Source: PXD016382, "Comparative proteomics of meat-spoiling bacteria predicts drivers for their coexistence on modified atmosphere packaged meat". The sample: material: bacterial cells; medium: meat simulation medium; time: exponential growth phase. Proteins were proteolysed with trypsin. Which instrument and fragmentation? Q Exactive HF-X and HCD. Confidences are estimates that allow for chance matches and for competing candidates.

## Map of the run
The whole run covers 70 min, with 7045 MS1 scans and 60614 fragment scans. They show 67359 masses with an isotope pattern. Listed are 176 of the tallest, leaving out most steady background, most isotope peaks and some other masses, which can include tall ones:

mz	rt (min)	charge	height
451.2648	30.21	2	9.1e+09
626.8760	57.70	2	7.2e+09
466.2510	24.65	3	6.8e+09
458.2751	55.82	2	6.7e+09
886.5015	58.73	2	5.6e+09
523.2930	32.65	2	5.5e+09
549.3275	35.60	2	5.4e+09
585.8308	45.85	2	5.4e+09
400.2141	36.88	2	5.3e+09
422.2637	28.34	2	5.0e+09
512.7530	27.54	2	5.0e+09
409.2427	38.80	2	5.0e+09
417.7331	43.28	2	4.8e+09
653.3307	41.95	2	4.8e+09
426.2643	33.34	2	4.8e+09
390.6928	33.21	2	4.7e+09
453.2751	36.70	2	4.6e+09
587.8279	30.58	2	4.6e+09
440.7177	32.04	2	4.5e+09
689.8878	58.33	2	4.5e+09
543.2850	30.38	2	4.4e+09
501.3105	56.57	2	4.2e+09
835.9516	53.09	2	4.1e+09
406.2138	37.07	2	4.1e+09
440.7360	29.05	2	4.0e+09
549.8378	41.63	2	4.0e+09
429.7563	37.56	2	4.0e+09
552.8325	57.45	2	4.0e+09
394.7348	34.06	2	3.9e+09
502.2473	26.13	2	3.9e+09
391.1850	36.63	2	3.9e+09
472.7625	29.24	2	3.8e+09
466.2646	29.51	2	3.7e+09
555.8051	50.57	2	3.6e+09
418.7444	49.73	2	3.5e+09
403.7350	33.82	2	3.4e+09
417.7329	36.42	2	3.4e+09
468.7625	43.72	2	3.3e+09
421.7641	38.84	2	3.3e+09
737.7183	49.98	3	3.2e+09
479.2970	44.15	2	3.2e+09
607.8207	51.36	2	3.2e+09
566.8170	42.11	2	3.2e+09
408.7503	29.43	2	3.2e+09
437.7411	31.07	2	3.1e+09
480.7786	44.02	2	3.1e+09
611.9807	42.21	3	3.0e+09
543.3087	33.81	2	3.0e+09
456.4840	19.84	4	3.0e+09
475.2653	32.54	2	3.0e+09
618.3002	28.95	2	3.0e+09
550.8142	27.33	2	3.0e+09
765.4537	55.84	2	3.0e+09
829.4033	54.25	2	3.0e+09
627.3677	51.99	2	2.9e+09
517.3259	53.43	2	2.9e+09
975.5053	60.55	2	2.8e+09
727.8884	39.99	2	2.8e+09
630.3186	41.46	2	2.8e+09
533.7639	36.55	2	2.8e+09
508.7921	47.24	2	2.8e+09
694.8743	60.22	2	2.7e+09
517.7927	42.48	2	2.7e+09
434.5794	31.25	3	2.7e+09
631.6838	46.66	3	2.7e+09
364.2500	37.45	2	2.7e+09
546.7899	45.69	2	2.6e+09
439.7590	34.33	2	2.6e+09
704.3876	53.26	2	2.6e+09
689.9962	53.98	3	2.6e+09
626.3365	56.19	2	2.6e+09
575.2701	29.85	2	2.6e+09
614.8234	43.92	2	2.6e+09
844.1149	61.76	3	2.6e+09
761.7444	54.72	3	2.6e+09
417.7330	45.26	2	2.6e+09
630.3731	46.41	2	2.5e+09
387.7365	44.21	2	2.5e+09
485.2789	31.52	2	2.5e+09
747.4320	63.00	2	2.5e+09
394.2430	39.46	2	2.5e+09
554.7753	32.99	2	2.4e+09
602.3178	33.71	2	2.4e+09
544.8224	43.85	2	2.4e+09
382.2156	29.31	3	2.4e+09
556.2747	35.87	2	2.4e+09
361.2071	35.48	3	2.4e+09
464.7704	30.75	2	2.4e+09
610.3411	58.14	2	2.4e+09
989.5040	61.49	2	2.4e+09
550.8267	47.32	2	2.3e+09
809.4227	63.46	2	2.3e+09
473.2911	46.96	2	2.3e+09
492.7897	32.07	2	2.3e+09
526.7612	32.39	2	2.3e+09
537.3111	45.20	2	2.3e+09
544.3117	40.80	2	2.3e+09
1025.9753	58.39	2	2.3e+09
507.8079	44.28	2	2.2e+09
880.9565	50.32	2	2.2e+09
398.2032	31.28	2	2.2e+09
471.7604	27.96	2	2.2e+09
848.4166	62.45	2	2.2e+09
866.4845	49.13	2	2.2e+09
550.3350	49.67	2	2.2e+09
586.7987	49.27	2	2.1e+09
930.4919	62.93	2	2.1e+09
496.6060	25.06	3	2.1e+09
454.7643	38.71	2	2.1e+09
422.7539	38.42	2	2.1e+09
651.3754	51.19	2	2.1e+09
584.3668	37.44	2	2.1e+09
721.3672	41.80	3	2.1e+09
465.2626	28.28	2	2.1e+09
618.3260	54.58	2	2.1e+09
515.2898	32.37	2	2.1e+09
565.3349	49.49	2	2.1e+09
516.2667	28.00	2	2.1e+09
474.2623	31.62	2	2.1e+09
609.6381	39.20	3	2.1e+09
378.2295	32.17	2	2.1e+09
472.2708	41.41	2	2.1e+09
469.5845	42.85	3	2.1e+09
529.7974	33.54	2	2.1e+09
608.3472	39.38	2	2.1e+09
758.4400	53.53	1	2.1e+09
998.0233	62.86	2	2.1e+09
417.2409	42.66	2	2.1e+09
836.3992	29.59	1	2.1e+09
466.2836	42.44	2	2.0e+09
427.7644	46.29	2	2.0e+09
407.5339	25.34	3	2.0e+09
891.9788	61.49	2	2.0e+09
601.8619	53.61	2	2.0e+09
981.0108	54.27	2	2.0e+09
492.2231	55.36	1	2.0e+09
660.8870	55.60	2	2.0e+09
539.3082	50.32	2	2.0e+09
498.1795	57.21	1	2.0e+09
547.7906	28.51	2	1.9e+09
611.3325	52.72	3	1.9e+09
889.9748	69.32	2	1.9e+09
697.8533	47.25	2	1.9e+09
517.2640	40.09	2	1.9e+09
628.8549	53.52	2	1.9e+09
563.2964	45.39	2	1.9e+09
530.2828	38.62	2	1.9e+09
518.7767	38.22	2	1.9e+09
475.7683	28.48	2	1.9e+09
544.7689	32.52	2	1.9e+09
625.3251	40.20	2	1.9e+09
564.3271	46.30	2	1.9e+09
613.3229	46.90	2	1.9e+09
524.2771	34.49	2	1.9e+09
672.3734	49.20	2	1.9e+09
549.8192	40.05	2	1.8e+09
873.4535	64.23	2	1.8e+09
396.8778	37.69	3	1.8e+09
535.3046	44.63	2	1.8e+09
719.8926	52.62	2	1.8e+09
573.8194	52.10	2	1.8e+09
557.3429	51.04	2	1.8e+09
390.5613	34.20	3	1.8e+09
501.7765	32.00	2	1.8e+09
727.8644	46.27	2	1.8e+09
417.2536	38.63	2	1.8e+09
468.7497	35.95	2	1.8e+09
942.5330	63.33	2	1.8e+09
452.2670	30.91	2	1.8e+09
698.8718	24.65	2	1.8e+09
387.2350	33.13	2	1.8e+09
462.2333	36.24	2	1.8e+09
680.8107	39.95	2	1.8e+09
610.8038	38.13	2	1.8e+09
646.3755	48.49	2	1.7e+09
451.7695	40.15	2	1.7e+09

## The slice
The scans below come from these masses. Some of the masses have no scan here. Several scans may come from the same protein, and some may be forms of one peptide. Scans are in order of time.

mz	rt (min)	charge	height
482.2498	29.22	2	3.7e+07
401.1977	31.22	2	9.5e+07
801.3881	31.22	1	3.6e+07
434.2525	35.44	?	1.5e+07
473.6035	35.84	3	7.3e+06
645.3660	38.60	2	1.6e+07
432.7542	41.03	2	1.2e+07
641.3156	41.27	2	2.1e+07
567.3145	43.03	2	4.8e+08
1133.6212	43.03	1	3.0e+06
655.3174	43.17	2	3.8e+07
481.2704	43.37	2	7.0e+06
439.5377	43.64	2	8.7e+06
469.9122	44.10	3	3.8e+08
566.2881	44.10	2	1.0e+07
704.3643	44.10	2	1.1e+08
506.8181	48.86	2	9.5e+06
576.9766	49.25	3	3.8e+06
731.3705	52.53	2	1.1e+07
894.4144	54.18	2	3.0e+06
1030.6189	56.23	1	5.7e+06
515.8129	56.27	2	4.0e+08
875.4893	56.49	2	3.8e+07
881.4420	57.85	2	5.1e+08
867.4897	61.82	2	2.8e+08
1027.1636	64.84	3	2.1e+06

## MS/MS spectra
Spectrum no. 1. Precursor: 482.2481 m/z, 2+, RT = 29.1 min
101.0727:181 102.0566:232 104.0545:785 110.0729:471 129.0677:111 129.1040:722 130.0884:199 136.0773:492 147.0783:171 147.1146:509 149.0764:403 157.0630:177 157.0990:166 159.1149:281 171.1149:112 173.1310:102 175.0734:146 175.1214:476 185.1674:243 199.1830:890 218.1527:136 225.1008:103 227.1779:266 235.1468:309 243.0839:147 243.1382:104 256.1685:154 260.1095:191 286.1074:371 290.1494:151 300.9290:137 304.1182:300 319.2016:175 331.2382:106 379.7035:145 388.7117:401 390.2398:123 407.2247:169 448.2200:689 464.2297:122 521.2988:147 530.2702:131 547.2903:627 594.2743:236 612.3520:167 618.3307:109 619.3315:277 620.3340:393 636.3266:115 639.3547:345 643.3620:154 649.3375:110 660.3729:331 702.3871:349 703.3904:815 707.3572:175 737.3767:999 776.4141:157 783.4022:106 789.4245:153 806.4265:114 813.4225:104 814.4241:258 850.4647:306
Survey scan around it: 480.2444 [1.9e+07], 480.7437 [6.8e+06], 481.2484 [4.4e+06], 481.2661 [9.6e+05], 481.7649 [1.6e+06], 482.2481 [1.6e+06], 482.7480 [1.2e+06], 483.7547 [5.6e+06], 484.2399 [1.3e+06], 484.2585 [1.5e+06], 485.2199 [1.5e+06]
Rank 1: SSELVSAN(+0.98)R - 99%
Protein: Antithrombin-III (SERPINC1, P41361, Bos taurus), a common contaminant
Fragment matches: immonium E 102.0566, a2 147.0783, b2-H2O 157.0630, b2 175.0734, y1 175.1214, b3-H2O 286.1074, y2 290.1494, b3 304.1182, y4 448.2200, y5 547.2903, y6 660.3729, y7 789.4245

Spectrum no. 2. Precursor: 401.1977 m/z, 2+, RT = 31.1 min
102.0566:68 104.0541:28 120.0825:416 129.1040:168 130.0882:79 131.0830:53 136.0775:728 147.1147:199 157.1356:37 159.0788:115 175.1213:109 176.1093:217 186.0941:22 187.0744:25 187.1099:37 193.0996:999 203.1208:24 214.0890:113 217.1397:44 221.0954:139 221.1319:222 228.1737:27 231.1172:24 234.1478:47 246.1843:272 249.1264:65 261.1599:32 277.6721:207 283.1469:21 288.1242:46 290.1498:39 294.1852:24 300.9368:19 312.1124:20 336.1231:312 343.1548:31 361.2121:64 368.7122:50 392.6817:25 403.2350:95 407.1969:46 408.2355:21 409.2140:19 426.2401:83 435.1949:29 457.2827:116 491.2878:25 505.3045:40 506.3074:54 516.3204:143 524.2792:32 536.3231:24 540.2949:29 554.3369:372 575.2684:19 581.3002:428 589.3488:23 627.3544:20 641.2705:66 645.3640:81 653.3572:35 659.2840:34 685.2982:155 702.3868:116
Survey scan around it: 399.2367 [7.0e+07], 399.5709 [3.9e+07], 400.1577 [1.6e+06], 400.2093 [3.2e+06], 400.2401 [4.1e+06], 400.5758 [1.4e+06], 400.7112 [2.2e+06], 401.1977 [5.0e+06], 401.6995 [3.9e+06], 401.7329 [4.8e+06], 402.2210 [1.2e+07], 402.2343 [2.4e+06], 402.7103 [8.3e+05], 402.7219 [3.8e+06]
Rank 1: GYGYDVK - 99%
Protein: Redox-sensing transcriptional repressor Rex (rex, A0A9Q3SVQ9)
Fragment matches: y1-H2O 129.1040, y1-NH3 130.0882, immonium Y 136.0775, y1 147.1147, a2 193.0996, b2 221.0954, y2-H2O 228.1737, y2 246.1843, int. GYD 336.1231, y3 361.2121, parent-NH3++ 392.6817, int. GYDV 435.1949, y4 524.2792, y5 581.3002

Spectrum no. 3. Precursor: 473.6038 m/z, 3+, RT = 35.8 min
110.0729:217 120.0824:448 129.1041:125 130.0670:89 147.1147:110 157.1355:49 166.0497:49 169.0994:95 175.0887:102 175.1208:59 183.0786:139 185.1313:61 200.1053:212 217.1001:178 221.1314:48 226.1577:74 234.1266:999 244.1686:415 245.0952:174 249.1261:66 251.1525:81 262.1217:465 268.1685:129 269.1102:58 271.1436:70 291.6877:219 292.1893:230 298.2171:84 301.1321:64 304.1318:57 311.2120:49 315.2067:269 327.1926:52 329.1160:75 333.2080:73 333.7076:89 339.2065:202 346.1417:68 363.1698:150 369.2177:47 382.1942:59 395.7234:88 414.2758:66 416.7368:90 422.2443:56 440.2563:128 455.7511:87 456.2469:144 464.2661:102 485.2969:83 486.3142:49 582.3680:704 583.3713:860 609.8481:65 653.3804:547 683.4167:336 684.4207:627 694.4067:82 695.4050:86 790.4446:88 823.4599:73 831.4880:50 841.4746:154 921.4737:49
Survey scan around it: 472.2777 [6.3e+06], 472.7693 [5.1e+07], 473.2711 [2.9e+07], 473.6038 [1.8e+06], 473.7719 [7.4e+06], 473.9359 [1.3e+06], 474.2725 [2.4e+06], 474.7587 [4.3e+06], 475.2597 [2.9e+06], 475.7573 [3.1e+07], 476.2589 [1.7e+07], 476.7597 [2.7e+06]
Rank 1: AQAIIMHPAPVNR selected as M+1 - 85%
Protein: Aspartate carbamoyltransferase (pyrB, A0A9Q3XV09)
Fragment matches: immonium H 110.0729, y1 175.1208, b2-NH3 183.0786, b2 200.1053, b3 271.1436, y6++ 327.1926, y7++ 395.7234, y11++ 609.8481, y6 653.3804, y7 790.4446, y8 921.4737

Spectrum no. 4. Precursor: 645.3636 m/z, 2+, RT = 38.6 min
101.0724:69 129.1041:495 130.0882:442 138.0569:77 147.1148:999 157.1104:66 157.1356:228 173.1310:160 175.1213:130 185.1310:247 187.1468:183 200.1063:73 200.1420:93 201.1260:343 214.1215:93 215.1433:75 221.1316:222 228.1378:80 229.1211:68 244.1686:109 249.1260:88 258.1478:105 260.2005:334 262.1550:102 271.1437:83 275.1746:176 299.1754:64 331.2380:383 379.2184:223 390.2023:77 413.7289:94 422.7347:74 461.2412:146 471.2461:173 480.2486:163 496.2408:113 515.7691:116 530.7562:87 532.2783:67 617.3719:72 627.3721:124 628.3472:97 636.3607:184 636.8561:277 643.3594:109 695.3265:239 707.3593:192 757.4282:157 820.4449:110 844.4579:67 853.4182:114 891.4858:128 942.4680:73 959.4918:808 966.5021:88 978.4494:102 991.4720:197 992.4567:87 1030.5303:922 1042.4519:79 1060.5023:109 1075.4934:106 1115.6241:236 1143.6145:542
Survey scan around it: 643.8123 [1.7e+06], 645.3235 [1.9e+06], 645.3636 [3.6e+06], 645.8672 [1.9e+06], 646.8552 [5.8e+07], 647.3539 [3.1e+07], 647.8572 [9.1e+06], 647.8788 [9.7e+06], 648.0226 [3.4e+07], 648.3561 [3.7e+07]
Rank 1: RISSAELSDAIK - 80%
Protein: Redox-sensing transcriptional repressor Rex (rex, A0A9Q3SVQ9), if the peptide is right
Fragment matches: y1-H2O 129.1041, y1-NH3 130.0882, y1 147.1148, int. AI-CO 157.1356, int. IS-CO 173.1310, int. AI 185.1310, int. IS 201.1260, y2 260.2005, y3 331.2380, b7++ 379.2184, b8-H2O++ 413.7289, b8++ 422.7347, b9-H2O++ 471.2461, b9++ 480.2486, b10++ 515.7691, parent-H2O++ 636.3607, parent-NH3++ 636.8561, b7 757.4282, b8 844.4579, b9-NH3 942.4680, b9 959.4918, b10 1030.5303, a11 1115.6241, b11 1143.6145

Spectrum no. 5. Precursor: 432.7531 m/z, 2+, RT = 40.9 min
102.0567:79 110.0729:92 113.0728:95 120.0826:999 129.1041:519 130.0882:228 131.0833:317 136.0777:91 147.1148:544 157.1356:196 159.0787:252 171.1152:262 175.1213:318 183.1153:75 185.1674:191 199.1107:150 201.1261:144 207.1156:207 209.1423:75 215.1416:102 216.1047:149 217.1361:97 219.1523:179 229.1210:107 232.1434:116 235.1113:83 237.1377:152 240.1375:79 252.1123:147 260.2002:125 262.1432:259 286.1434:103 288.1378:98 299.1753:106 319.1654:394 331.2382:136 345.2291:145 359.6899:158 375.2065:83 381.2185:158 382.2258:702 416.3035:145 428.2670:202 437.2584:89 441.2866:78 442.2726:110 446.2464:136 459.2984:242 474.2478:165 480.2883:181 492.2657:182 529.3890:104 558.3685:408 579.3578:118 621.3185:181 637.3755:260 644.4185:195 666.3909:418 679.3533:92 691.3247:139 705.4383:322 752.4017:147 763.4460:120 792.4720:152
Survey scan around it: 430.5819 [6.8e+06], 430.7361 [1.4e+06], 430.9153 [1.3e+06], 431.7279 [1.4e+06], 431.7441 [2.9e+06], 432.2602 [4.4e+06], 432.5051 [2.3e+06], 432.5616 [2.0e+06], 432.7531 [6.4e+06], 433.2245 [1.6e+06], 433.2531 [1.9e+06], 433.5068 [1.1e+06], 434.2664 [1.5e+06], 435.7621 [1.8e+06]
Rank 1: TINLEFK - 40%
Protein: SinI family restriction endonuclease (BTBSAS_130023, A0A2X0QG70, Brochothrix thermosphacta), if the peptide is right
Fragment matches: immonium E 102.0567, immonium F 120.0826, y1-H2O 129.1041, y1-NH3 130.0882, y1 147.1148, b2 215.1416, y6++ 382.2258, b4 442.2726, y6 763.4460

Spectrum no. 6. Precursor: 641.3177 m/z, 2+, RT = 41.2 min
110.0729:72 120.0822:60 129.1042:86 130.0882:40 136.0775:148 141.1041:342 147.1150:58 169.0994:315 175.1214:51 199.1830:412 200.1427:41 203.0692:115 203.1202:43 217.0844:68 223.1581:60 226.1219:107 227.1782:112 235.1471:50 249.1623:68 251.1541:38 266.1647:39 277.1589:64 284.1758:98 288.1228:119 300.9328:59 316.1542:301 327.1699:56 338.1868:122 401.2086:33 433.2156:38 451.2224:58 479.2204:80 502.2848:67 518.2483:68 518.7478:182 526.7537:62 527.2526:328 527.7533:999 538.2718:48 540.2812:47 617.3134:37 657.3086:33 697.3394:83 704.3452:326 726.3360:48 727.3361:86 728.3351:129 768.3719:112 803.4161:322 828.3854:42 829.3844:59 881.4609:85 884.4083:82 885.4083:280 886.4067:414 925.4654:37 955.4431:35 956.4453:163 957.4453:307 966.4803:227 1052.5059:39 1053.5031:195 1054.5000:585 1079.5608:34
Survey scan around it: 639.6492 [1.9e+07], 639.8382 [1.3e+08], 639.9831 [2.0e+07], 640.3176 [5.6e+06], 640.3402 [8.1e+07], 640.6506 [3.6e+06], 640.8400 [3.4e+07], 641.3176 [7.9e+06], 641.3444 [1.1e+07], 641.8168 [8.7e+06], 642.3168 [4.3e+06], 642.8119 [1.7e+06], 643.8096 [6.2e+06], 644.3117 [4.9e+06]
Rank 1: SDLYVSDAFHK - 99%
Protein: Antithrombin-III (SERPINC1, P41361, Bos taurus), a common contaminant
Fragment matches: immonium H 110.0729, immonium F 120.0822, y1-H2O 129.1042, y1-NH3 130.0882, immonium Y 136.0775, y1 147.1150, b2 203.0692, y2-H2O 266.1647, y2 284.1758, b3 316.1542, a4 451.2224, b4 479.2204, y4 502.2848, y5 617.3134, y6 704.3452, y7 803.4161, y8 966.4803, y9 1079.5608
Probable second peptide in the scan: IIPAGTGMAEYR, 2+, precursor 639.84. Ions: y1 175.1214, b2 227.1782, y2 338.1868, y4 538.2718, y6 726.3360, y8 884.4083, y9 955.4431

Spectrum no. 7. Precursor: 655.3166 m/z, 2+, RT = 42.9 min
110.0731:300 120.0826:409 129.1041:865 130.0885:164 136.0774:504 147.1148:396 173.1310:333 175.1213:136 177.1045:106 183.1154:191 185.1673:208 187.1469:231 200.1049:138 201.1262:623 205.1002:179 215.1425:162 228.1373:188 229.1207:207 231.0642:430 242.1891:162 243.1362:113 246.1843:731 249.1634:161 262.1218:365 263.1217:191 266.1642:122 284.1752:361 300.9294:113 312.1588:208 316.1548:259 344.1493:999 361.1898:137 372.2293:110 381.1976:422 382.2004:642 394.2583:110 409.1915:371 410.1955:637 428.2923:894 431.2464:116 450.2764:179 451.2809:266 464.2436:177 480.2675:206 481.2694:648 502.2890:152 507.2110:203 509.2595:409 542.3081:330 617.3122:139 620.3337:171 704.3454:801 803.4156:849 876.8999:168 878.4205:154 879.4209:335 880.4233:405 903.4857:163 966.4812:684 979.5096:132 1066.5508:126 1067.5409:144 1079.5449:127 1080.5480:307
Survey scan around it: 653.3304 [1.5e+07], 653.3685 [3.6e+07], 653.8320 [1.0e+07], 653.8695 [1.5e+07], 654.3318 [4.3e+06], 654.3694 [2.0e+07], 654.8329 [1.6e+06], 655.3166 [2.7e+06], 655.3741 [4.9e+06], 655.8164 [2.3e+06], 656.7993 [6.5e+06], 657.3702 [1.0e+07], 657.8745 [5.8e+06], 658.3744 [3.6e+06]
Rank 1: (+27.99)-SDLYVSDAFHK - 45%; S(+27.99)DLYVSDAFHK - 40%
Localization is not certain.
Protein: Antithrombin-III (SERPINC1, P41361, Bos taurus), a common contaminant
Fragment matches under the best match: immonium H 110.0731, immonium F 120.0826, y1-H2O 129.1041, y1-NH3 130.0885, immonium Y 136.0774, y1 147.1148, b2 231.0642, y2-H2O 266.1642, y2 284.1752, a3 316.1548, b3 344.1493, y3 431.2464, y4 502.2890, b4 507.2110, y5 617.3122, y6 704.3454, y7 803.4156, y8 966.4812

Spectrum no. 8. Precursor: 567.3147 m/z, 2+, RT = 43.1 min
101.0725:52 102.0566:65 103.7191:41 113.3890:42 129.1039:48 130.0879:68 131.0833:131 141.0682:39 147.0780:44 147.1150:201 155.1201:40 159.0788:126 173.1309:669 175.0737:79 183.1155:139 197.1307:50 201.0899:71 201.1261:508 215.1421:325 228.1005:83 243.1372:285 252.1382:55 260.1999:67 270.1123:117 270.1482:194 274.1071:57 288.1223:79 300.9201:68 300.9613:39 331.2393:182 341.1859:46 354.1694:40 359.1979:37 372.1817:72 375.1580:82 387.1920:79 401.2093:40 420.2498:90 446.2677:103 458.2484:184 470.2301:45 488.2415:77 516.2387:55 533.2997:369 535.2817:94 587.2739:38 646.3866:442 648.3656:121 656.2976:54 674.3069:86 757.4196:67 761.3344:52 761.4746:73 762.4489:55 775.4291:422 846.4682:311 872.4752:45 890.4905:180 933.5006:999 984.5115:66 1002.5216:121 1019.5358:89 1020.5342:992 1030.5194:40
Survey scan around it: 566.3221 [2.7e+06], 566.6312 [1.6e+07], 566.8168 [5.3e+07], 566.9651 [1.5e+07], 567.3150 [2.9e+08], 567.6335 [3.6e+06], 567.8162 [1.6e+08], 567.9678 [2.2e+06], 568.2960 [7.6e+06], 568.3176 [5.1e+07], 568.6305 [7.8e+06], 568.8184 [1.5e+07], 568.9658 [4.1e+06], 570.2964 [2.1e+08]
Rank 1: ISSAELSDAIK - 99%
Protein: Redox-sensing transcriptional repressor Rex (rex, A0A9Q3SVQ9)
Fragment matches: immonium E 102.0566, y1-H2O 129.1039, y1-NH3 130.0879, int. SA-CO 131.0833, int. SA-H2O 141.0682, int. SS-CO 147.0780, y1 147.1150, int. SA 159.0788, a2 173.1309, int. SS 175.0737, b2-H2O 183.1155, int. AE 201.0899, b2 201.1261, y2 260.1999, int. SAE-H2O 270.1123, b3-H2O 270.1482, int. SDA 274.1071, int. SAE 288.1223, y3 331.2393, b4-H2O 341.1859, b4 359.1979, int. SSAE 375.1580, int. LSDA 387.1920, int. SAEL 401.2093, y4 446.2677, y9-H2O++ 458.2484, b5-H2O 470.2301, b5 488.2415, y5 533.2997, y6 646.3866, y7-H2O 757.4196, y7 775.4291, y8 846.4682, y9 933.5006, y10-H2O 1002.5216, y10 1020.5342
Probable second peptide in the scan: IEELLDTTAK, 2+, precursor 566.82. Ions: b2 243.1372, b3 372.1817, y4 420.2498, y5 535.2817, y6 648.3656, y8 890.4905, y9 1019.5358

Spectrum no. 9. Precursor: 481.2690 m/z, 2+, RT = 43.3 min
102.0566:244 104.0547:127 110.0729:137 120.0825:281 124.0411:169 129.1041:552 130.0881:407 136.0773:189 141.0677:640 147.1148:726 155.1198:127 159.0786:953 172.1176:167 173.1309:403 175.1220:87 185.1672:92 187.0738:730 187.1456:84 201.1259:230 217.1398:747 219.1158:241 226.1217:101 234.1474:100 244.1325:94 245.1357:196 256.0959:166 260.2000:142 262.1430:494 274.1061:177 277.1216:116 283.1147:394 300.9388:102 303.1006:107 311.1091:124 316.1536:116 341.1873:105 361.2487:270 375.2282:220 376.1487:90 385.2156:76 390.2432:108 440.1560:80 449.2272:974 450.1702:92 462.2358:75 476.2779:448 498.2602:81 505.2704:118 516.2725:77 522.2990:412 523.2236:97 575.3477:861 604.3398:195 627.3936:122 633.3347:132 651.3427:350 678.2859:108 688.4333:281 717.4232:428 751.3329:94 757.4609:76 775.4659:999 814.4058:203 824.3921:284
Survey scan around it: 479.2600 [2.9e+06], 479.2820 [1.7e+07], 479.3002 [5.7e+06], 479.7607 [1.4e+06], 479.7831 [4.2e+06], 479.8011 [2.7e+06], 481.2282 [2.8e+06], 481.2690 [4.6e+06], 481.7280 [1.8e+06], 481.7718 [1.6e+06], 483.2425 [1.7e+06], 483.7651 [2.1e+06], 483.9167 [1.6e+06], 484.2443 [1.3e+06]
Rank 1: GESLVDTLK - 99%
Protein: Aspartate carbamoyltransferase (pyrB, A0A9Q3XV09)
Fragment matches: immonium E 102.0566, y1-H2O 129.1041, y1-NH3 130.0881, y1 147.1148, a2 159.0786, b2 187.0738, b3-H2O 256.0959, y2 260.2000, b3 274.1061, int. VDT 316.1536, y3 361.2487, y4 476.2779, y5 575.3477, y6 688.4333, y7-H2O 757.4609, y7 775.4659
Probable second peptide in the scan: M(+15.99)YEFLDK, 2+, precursor 481.23. Ions: y2 262.1430, b2 311.1091, y3 375.2282, b3 440.1560, y4 522.2990, y5 651.3427, y6 814.4058

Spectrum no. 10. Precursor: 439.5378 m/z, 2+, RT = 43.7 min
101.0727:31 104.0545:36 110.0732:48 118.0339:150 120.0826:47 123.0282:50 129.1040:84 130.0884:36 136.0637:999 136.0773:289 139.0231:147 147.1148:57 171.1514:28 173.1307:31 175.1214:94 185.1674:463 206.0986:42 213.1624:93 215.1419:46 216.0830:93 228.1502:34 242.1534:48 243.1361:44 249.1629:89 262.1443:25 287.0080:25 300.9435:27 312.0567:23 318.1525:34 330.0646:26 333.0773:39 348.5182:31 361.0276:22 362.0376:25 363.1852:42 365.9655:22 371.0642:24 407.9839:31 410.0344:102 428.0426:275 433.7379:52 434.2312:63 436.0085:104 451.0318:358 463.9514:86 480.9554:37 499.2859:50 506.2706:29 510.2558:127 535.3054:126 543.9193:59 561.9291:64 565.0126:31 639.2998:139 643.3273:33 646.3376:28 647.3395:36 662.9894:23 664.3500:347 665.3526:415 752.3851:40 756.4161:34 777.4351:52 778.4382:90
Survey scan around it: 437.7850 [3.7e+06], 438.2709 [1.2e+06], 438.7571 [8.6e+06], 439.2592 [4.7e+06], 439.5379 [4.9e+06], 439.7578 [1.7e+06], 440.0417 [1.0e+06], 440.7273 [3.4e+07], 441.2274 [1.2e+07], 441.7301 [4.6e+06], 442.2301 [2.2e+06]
Rank 1: unknown

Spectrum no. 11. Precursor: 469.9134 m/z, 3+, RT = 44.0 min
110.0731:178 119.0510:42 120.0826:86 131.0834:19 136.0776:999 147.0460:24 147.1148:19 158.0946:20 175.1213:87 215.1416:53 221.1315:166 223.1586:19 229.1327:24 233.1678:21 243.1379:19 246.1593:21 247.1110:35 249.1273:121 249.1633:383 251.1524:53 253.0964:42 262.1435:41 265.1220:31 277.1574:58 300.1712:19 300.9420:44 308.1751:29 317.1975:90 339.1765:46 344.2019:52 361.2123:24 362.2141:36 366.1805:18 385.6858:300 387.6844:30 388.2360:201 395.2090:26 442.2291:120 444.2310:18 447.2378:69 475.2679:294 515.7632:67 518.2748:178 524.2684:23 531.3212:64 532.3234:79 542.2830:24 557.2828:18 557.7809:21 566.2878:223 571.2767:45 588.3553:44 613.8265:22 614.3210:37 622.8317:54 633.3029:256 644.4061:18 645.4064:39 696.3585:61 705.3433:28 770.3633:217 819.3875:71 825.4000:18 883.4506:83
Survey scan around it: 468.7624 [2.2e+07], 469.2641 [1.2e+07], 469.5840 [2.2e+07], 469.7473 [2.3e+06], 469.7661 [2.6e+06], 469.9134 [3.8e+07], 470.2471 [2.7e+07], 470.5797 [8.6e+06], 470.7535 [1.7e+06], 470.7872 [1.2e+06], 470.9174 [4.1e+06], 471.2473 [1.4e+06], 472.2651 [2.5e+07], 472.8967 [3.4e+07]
Rank 1: YLTFLHDAGTNR - 99%
Protein: Redox-sensing transcriptional repressor Rex (rex, A0A9Q3SVQ9)
Fragment matches: immonium H 110.0731, immonium F 120.0826, immonium Y 136.0776, y1-NH3 158.0946, y1 175.1213, int. LT 215.1416, int. TF-CO 221.1315, int. LH-CO 223.1586, int. TF 249.1273, a2 249.1633, int. LH 251.1524, int. HD 253.0964, b2 277.1574, int. LTF-H2O 344.2019, int. LTF 362.2141, int. LHD 366.1805, y7++ 385.6858, y8++ 442.2291, y4 447.2378, y9++ 515.7632, y5 518.2748, y10-H2O++ 557.2828, y10-H2O++ isotope 557.7809, y10++ 566.2878, y11-H2O++ 613.8265, y11-NH3++ 614.3210, y11++ 622.8317, y6 633.3029, y7 770.3633, y8 883.4506
Probable second peptide in the scan: GIHSFYNLSAAAR, 3+, precursor 469.58. Ions: y2 246.1593, b3 308.1751, y3 317.1975, y4 388.2360, b4 395.2090, y5 475.2679, b5 542.2830, y6 588.3553, b6 705.3433, b7 819.3875

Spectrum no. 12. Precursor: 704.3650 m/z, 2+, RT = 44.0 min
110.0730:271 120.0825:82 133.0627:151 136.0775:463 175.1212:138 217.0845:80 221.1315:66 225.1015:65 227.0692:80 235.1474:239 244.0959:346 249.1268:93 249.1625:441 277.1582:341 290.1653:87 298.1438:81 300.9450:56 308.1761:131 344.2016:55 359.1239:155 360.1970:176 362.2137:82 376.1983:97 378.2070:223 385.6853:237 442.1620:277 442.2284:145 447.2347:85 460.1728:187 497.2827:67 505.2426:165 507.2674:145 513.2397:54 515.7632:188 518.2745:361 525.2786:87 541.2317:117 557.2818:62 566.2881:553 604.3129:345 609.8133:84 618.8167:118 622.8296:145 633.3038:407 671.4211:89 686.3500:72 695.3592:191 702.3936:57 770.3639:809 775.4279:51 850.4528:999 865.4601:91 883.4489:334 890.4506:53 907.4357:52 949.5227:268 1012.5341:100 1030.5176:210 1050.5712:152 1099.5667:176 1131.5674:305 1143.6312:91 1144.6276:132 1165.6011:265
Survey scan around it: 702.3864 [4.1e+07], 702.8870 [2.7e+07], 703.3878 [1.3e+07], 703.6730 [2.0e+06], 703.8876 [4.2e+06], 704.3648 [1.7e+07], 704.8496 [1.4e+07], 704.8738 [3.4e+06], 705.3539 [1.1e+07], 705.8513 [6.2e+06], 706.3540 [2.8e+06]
The same neutral mass as scan 11, in a different charge state and at about the same time. Recurring here: scan 11's y6, y7, y7++, y8, y8++, y9++, y10++ and y11++.
Rank 1: YLTFLHDAGTNR - 99%
Protein: Redox-sensing transcriptional repressor Rex (rex, A0A9Q3SVQ9)
Fragment matches: immonium H 110.0730, immonium F 120.0825, immonium Y 136.0775, y1 175.1212, int. TF-CO 221.1315, int. TF 249.1268, a2 249.1625, b2 277.1582, int. LTF-H2O 344.2016, b3-H2O 360.1970, int. LTF 362.2137, b3 378.2070, y7++ 385.6853, y8++ 442.2284, y4 447.2347, a4 497.2827, b4-H2O 507.2674, y9++ 515.7632, y5 518.2745, b4 525.2786, y10-H2O++ 557.2818, y10++ 566.2881, y11++ 622.8296, y6 633.3038, parent-H2O++ 695.3592, y7 770.3639, b6 775.4279, y8 883.4489, b7 890.4506, y9 1030.5176, y10 1131.5674
Probable second peptide in the scan: DQDTVFVVENSR, 2+, precursor 704.85. Ions: b2 244.0959, b3 359.1239, y3 376.1983, b4 460.1728, y4 505.2426, y5 604.3129, y7 850.4528, y8 949.5227, y9 1050.5712, y10 1165.6011

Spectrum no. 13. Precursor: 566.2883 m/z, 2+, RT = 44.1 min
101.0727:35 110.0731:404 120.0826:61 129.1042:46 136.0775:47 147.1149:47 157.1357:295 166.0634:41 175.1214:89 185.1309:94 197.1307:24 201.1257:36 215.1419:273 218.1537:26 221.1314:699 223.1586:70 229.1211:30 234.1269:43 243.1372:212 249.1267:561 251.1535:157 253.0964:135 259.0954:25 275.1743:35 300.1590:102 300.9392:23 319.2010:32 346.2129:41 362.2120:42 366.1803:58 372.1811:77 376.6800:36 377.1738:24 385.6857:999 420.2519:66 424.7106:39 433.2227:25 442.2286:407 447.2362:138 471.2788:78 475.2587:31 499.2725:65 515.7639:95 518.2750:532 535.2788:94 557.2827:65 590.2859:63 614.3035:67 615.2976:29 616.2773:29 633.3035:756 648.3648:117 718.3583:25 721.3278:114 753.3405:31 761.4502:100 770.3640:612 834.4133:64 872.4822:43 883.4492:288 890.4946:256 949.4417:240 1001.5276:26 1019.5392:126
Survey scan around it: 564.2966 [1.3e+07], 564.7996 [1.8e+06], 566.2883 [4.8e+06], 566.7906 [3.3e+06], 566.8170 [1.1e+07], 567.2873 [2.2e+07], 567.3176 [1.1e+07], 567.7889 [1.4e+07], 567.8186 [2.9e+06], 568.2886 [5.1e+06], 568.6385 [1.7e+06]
Against scan 12, this peptide measures about 276.15 Da lighter. The two peak together, so the shorter may have broken off the longer in the ion source. Recurring here: scan 12's y4, y5, y6, y7, y7++, y8, y8++ and y9++. Shifted by that mass: scan 12's b4 to 249.1267 (b2 here), b6 to 499.2725 (b4 here), b7 to 614.3035 (b5 here).
Rank 1: TFLHDAGTNR - 99%
Protein: Redox-sensing transcriptional repressor Rex (rex, A0A9Q3SVQ9)
Fragment matches: immonium H 110.0731, immonium F 120.0826, y1 175.1214, a2 221.1314, int. LH-CO 223.1586, b2 249.1267, int. LH 251.1535, int. HD 253.0964, b3 362.2120, int. LHD 366.1803, y7-H2O++ 376.6800, y7-NH3++ 377.1738, y7++ 385.6857, y8-H2O++ 433.2227, y8++ 442.2286, y4 447.2362, a4 471.2788, b4 499.2725, y9++ 515.7639, y5 518.2750, parent-H2O++ 557.2827, b5 614.3035, y6-H2O 615.2976, y6-NH3 616.2773, y6 633.3035, y7-NH3 753.3405, y7 770.3640, y8 883.4492

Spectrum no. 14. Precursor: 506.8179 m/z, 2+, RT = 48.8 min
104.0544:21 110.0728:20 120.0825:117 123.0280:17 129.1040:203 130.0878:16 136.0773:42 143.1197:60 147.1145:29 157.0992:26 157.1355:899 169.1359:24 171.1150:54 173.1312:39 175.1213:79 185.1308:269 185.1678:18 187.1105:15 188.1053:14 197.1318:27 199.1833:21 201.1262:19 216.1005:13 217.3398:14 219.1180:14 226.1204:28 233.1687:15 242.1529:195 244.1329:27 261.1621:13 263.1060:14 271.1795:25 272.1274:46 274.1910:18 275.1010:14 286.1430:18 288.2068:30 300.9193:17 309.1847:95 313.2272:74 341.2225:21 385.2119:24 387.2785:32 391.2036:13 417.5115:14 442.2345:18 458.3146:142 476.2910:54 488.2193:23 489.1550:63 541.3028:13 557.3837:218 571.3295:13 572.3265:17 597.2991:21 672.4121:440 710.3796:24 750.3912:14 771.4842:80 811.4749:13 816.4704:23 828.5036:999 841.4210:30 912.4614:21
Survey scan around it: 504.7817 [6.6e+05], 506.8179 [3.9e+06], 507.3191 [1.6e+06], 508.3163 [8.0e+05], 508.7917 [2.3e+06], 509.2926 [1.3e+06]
Rank 1: AIGVDVAVIR - 98%
Protein: Aspartate carbamoyltransferase (pyrB, A0A9Q3XV09)
Fragment matches: int. GV-CO 129.1040, int. IG-CO 143.1197, int. GV 157.0992, a2 157.1355, int. IG 171.1150, y1 175.1213, b2 185.1308, b3 242.1529, y2-NH3 271.1795, int. GVD 272.1274, int. DVA 286.1430, y2 288.2068, a4 313.2272, b4 341.2225, int. IGVD 385.2119, y3 387.2785, y4 458.3146, y5 557.3837, y6 672.4121, y7 771.4842, y8-NH3 811.4749, y8 828.5036

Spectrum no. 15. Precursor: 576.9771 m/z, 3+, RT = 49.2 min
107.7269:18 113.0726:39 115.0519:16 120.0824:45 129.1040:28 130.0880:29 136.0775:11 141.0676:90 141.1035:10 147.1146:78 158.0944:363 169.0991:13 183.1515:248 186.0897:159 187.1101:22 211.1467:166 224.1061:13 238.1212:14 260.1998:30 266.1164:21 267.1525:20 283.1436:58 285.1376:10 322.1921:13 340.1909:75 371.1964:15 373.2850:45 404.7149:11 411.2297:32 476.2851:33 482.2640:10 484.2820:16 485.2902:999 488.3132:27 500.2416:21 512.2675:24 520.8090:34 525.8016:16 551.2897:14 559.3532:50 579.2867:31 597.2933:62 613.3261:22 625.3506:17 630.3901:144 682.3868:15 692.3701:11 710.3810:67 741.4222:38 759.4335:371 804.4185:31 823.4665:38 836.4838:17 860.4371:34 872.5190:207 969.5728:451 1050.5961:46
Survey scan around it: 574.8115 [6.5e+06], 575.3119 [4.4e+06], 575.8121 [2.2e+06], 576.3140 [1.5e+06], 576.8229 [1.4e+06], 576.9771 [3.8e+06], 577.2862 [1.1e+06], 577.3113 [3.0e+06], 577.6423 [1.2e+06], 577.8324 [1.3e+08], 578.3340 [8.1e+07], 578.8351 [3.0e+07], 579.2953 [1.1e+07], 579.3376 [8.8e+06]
Rank 1: HFLNINSVNESDVLK - 90%
Protein: Aspartate carbamoyltransferase (pyrB, A0A9Q3XV09)
Fragment matches: immonium F 120.0824, y1-H2O 129.1040, y1-NH3 130.0880, y1 147.1146, y2 260.1998, b2 285.1376, b7-H2O++ 404.7149, y13+++ 482.2640, b4 512.2675, b5 625.3506, y7 804.4185
Probable second peptide in the scan: NAPLEAADLIK, 2+, precursor 577.83. Ions: b2 186.0897, b3 283.1436, y3 373.2850, y4 488.3132, y5 559.3532, y6 630.3901, y7 759.4335, y8 872.5190, y9 969.5728

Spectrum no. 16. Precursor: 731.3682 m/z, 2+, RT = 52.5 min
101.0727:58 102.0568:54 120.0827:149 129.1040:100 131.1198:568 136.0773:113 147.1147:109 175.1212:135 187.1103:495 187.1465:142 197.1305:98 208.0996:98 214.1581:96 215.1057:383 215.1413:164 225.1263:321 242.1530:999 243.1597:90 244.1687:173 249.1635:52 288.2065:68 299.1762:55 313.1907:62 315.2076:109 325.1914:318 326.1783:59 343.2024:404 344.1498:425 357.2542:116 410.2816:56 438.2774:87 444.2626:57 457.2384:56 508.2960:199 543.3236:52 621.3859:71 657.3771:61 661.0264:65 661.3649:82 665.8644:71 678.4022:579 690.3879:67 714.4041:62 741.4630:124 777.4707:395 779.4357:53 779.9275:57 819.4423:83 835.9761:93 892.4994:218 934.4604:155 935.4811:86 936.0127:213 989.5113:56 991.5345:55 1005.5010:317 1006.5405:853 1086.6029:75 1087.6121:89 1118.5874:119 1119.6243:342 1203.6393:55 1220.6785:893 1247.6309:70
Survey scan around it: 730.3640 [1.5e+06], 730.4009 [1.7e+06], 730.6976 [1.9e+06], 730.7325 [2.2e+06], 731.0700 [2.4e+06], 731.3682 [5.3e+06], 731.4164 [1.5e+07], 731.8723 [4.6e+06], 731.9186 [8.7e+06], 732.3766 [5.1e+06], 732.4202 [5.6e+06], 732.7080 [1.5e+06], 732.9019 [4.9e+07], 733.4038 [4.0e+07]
Rank 1: DVEIADEFVEAPK - 99%
Protein: Aspartate carbamoyltransferase (pyrB, A0A9Q3XV09)
Fragment matches: immonium E 102.0568, immonium F 120.0827, y1-H2O 129.1040, y1 147.1147, a2 187.1103, b2 215.1057, y2 244.1687, y3 315.2076, b3 344.1498, b4 457.2384, y5 543.3236, y6 690.3879, y7 819.4423, y8 934.4604, y9 1005.5010, y10 1118.5874, y11 1247.6309
Probable second peptide in the scan: LQTINDVGLGYIR, 2+, precursor 731.42. Ions: y1 175.1212, b2 242.1530, y2 288.2065, b3 343.2024, y4 508.2960, y6 678.4022, y7 777.4707, y8 892.4994, y9 1006.5405, y10 1119.6243, y11 1220.6785

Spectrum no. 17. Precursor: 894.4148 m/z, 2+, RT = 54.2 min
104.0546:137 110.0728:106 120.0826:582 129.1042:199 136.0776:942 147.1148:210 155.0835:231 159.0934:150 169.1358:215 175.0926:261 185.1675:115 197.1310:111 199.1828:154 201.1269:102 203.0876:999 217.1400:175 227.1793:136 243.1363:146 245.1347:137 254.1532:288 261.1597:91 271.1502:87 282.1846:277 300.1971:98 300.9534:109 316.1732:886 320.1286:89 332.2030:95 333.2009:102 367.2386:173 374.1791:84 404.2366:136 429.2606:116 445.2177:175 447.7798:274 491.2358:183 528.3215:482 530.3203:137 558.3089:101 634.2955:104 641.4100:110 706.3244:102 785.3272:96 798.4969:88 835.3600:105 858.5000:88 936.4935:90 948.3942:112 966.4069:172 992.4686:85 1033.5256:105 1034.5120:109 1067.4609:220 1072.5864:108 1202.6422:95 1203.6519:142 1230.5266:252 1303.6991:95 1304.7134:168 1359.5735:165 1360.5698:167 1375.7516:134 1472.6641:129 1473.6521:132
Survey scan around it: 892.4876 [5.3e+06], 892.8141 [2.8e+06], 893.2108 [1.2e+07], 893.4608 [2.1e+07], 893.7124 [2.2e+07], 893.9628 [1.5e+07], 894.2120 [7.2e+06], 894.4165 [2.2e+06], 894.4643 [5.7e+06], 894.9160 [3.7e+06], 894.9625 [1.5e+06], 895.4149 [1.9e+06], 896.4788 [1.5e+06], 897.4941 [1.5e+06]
Rank 1: MAILEYTMETNHATY - 99%
Protein: Aspartate carbamoyltransferase (pyrB, A0A9Q3XV09)
Fragment matches: immonium M 104.0546, immonium H 110.0728, immonium Y 136.0776, a2 175.0926, b2 203.0876, b3 316.1732, b4 429.2606, y4 491.2358, b5 558.3089, y6 706.3244, y8-H2O 948.3942, y8 966.4069, y9 1067.4609, y10 1230.5266, y11 1359.5735, y11 isotope 1360.5698, y12 1472.6641

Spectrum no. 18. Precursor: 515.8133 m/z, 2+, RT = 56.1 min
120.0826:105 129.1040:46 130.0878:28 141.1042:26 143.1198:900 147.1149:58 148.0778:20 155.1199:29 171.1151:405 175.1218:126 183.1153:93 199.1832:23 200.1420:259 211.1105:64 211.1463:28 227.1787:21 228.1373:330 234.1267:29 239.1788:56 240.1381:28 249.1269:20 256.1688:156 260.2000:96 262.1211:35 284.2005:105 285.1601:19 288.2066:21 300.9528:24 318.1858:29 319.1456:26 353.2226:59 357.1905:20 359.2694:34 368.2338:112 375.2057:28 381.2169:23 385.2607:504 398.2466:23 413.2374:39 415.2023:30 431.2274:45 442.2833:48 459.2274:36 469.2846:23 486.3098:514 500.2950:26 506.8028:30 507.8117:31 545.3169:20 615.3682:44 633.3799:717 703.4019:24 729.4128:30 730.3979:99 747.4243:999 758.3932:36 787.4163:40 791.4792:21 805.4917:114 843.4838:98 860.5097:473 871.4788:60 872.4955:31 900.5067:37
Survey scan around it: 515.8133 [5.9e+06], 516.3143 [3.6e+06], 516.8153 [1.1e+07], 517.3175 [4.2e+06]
Rank 1: GILNFTPLR - 99%
Protein: Redox-sensing transcriptional repressor Rex (rex, A0A9Q3SVQ9)
Fragment matches: immonium F 120.0826, a2 143.1198, b2 171.1151, y1 175.1218, int. IL-CO 199.1832, int. LN-CO 200.1420, int. PL 211.1463, int. IL 227.1787, int. LN 228.1373, int. NF-CO 234.1267, int. FT 249.1269, int. NF 262.1211, b3 284.2005, y2 288.2066, y3-NH3 368.2338, int. LNF 375.2057, b4-NH3 381.2169, y3 385.2607, b4 398.2466, y4-NH3 469.2846, y4 486.3098, parent-H2O++ 506.8028, b5 545.3169, y5-H2O 615.3682, y5 633.3799, y6-H2O 729.4128, y6-NH3 730.3979, y6 747.4243, y7-NH3 843.4838, y7 860.5097

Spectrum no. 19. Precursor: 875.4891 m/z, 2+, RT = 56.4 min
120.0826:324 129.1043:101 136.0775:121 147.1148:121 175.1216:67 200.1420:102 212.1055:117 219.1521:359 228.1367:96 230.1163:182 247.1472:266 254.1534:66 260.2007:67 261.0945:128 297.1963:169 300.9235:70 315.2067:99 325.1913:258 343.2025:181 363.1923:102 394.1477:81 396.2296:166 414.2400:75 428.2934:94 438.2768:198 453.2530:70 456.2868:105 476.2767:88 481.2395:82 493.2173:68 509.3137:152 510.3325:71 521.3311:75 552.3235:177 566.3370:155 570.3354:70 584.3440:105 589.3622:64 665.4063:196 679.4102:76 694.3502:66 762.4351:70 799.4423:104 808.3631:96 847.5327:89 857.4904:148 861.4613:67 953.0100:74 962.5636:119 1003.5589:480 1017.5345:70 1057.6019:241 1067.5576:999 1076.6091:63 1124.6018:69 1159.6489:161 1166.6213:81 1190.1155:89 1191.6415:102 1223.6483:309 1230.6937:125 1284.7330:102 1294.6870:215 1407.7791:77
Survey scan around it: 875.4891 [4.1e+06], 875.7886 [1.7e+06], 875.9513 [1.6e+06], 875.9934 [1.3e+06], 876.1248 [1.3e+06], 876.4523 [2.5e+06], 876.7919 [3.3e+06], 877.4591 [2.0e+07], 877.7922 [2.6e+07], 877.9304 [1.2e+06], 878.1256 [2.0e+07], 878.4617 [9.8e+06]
Rank 1: AGTILAGVPIYAM(+15.99)TDLK - 99%
Protein: Redox-sensing transcriptional repressor Rex (rex, A0A9Q3SVQ9)
Fragment matches: y1-H2O 129.1043, immonium Y 136.0775, y1 147.1148, b3-H2O 212.1055, int. AGV 228.1367, b3 230.1163, int. GVP 254.1534, y2 260.2007, a4 315.2067, b4-H2O 325.1913, b4 343.2025, a5 428.2934, b5-H2O 438.2768, b5 456.2868, y4 476.2767, b6-H2O 509.3137, b7-H2O 566.3370, b7 584.3440, b8-H2O 665.4063, y6 694.3502, y9-CH4SO 1003.5589, y9 1067.5576, y11-CH4SO 1159.6489, y10 1166.6213, y11 1223.6483, y12-CH4SO 1230.6937, y12 1294.6870, y13 1407.7791

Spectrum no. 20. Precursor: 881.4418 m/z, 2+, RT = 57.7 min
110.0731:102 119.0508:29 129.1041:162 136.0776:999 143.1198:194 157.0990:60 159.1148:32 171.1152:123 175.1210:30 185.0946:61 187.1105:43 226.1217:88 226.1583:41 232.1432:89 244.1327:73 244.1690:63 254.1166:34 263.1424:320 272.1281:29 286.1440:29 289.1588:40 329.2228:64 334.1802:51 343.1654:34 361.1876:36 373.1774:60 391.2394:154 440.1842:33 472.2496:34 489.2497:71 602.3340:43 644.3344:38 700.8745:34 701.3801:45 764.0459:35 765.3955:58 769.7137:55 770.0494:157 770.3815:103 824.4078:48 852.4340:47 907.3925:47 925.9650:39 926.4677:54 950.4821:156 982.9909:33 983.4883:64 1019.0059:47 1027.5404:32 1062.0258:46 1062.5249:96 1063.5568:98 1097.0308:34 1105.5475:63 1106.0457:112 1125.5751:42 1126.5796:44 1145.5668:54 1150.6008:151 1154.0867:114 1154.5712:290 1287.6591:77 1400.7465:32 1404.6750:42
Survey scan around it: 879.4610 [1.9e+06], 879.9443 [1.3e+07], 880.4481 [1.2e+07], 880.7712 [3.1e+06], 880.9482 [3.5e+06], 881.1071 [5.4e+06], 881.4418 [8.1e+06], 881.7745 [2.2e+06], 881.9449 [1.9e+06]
Rank 1: LGANMTFSGPENWLPK - 25%
Protein: Aspartate carbamoyltransferase (pyrB, A0A9Q3XV09), if the peptide is right
Fragment matches: a2 143.1198, b2 171.1152, y2 244.1690, y9 1027.5404

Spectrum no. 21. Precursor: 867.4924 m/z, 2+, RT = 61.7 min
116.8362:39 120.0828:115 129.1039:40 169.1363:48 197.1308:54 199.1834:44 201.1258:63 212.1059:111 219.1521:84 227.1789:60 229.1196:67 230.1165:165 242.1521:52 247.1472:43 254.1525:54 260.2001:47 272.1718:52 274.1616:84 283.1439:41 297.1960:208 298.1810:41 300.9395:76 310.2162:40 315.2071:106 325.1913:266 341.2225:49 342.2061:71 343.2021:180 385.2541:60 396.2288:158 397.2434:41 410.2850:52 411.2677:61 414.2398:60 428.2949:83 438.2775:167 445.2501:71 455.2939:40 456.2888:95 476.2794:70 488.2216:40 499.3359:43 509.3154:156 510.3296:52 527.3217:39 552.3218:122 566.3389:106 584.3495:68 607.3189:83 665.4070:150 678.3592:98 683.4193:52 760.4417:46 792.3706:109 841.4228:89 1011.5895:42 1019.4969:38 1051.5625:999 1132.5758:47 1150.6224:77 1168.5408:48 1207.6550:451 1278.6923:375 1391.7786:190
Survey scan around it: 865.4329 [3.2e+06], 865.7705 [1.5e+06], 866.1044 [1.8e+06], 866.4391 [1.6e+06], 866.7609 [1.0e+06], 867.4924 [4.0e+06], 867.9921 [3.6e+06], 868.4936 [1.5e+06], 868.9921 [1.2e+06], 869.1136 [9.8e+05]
Compared with scan 19, the neutral mass is about 15.99 Da lighter. The peaks in common include that scan's b3, b4, b5, b7, y2 and y4. Moved by the same mass: scan 19's y6 to 678.3592, y9 to 1051.5625, y10 to 1150.6224, y11 to 1207.6550, y12 to 1278.6923.
Rank 1: AGTILAGVPIYAMTDLK - 99%
Protein: Redox-sensing transcriptional repressor Rex (rex, A0A9Q3SVQ9)
Fragment matches: y1-H2O 129.1039, int. VP-CO 169.1363, int. VP 197.1308, int. IL-CO 199.1834, int. DL-CO 201.1258, b3-H2O 212.1059, int. IL 227.1789, int. DL 229.1196, b3 230.1165, int. LAG 242.1521, int. GVP 254.1525, y2 260.2001, int. VPI 310.2162, a4 315.2071, b4-H2O 325.1913, int. LAGV 341.2225, b4 343.2021, a5 428.2949, b5-H2O 438.2775, int. PIYA 445.2501, b5 456.2888, y4 476.2794, b6-H2O 509.3154, b6 527.3217, b7-H2O 566.3389, b7 584.3495, y5 607.3189, b8-H2O 665.4070, y6 678.3592, b8 683.4193, y7 841.4228, y9 1051.5625, y10 1150.6224, y11 1207.6550, y12 1278.6923, y13 1391.7786

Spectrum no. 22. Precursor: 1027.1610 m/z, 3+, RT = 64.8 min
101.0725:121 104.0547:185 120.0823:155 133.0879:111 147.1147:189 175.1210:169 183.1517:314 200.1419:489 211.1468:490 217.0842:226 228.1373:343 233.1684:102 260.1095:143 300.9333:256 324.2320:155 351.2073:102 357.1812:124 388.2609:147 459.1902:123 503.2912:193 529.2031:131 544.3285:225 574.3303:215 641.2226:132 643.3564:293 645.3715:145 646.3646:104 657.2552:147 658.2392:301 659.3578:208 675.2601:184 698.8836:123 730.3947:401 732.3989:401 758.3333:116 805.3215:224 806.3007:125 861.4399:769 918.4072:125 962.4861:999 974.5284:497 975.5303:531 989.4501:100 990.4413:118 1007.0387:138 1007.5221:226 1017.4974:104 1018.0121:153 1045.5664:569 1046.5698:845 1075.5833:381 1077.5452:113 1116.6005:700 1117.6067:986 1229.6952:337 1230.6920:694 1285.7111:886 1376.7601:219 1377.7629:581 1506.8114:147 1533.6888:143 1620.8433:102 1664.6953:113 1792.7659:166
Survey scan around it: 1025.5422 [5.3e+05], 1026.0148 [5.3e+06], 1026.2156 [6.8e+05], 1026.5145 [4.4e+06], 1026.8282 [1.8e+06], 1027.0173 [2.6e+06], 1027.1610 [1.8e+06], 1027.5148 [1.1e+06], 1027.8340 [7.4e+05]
Rank 1: not identified

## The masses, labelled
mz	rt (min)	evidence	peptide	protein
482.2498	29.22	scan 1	SSELVSAN(+0.98)R	SERPINC1 of Bos taurus, a contaminant
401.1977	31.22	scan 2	GYGYDVK	rex
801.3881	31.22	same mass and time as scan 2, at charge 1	GYGYDVK	rex
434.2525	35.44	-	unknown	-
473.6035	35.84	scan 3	AQAIIMHPAPVNR selected as M+1	pyrB
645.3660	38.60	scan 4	RISSAELSDAIK (uncertain)	rex, if the peptide is right
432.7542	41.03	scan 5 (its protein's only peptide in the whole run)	TINLEFK (only a guess)	SinI family restriction endonuclease (A0A2X0QG70), if the peptide is right (rests on one peptide)
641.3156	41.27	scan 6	SDLYVSDAFHK	SERPINC1 of Bos taurus, a contaminant
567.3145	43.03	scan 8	ISSAELSDAIK	rex
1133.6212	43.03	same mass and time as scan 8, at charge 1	ISSAELSDAIK	rex
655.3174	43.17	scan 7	(+27.99)-SDLYVSDAFHK (site uncertain)	SERPINC1 of Bos taurus, a contaminant
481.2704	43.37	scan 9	GESLVDTLK	pyrB
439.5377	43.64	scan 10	unknown	-
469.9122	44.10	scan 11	YLTFLHDAGTNR	rex
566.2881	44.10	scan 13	TFLHDAGTNR	rex
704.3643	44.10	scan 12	YLTFLHDAGTNR	rex
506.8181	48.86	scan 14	AIGVDVAVIR	pyrB
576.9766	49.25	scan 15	HFLNINSVNESDVLK	pyrB
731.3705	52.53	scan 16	DVEIADEFVEAPK	pyrB
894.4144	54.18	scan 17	MAILEYTMETNHATY	pyrB
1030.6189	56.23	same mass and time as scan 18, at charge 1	GILNFTPLR	rex
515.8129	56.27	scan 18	GILNFTPLR	rex
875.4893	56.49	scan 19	AGTILAGVPIYAM(+15.99)TDLK	rex
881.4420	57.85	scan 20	LGANMTFSGPENWLPK (only a guess)	pyrB, if the peptide is right
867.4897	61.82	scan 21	AGTILAGVPIYAMTDLK	rex
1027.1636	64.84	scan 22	unknown	-

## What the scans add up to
- Scans 1, 6 and 7: 2 peptides of Antithrombin-III (SERPINC1, P41361, Bos taurus), a common contaminant. These scans cover residues 170-178 and 393-403 of its 465 residues.
- Scans 2, 8, 11, 12, 13, 18, 19 and 21: 6 peptides of Redox-sensing transcriptional repressor Rex (rex, A0A9Q3SVQ9). These scans cover residues 21-43, 63-69, 123-139 and 173-181 of its 216 residues. Scan 4 may belong here too.
- Scans 3, 9, 14, 15, 16 and 17: 6 peptides of Aspartate carbamoyltransferase (pyrB, A0A9Q3XV09). These scans cover residues 3-17, 77-85, 89-98, 249-274 and 289-303 of its 303 residues. Scan 20 may belong here too.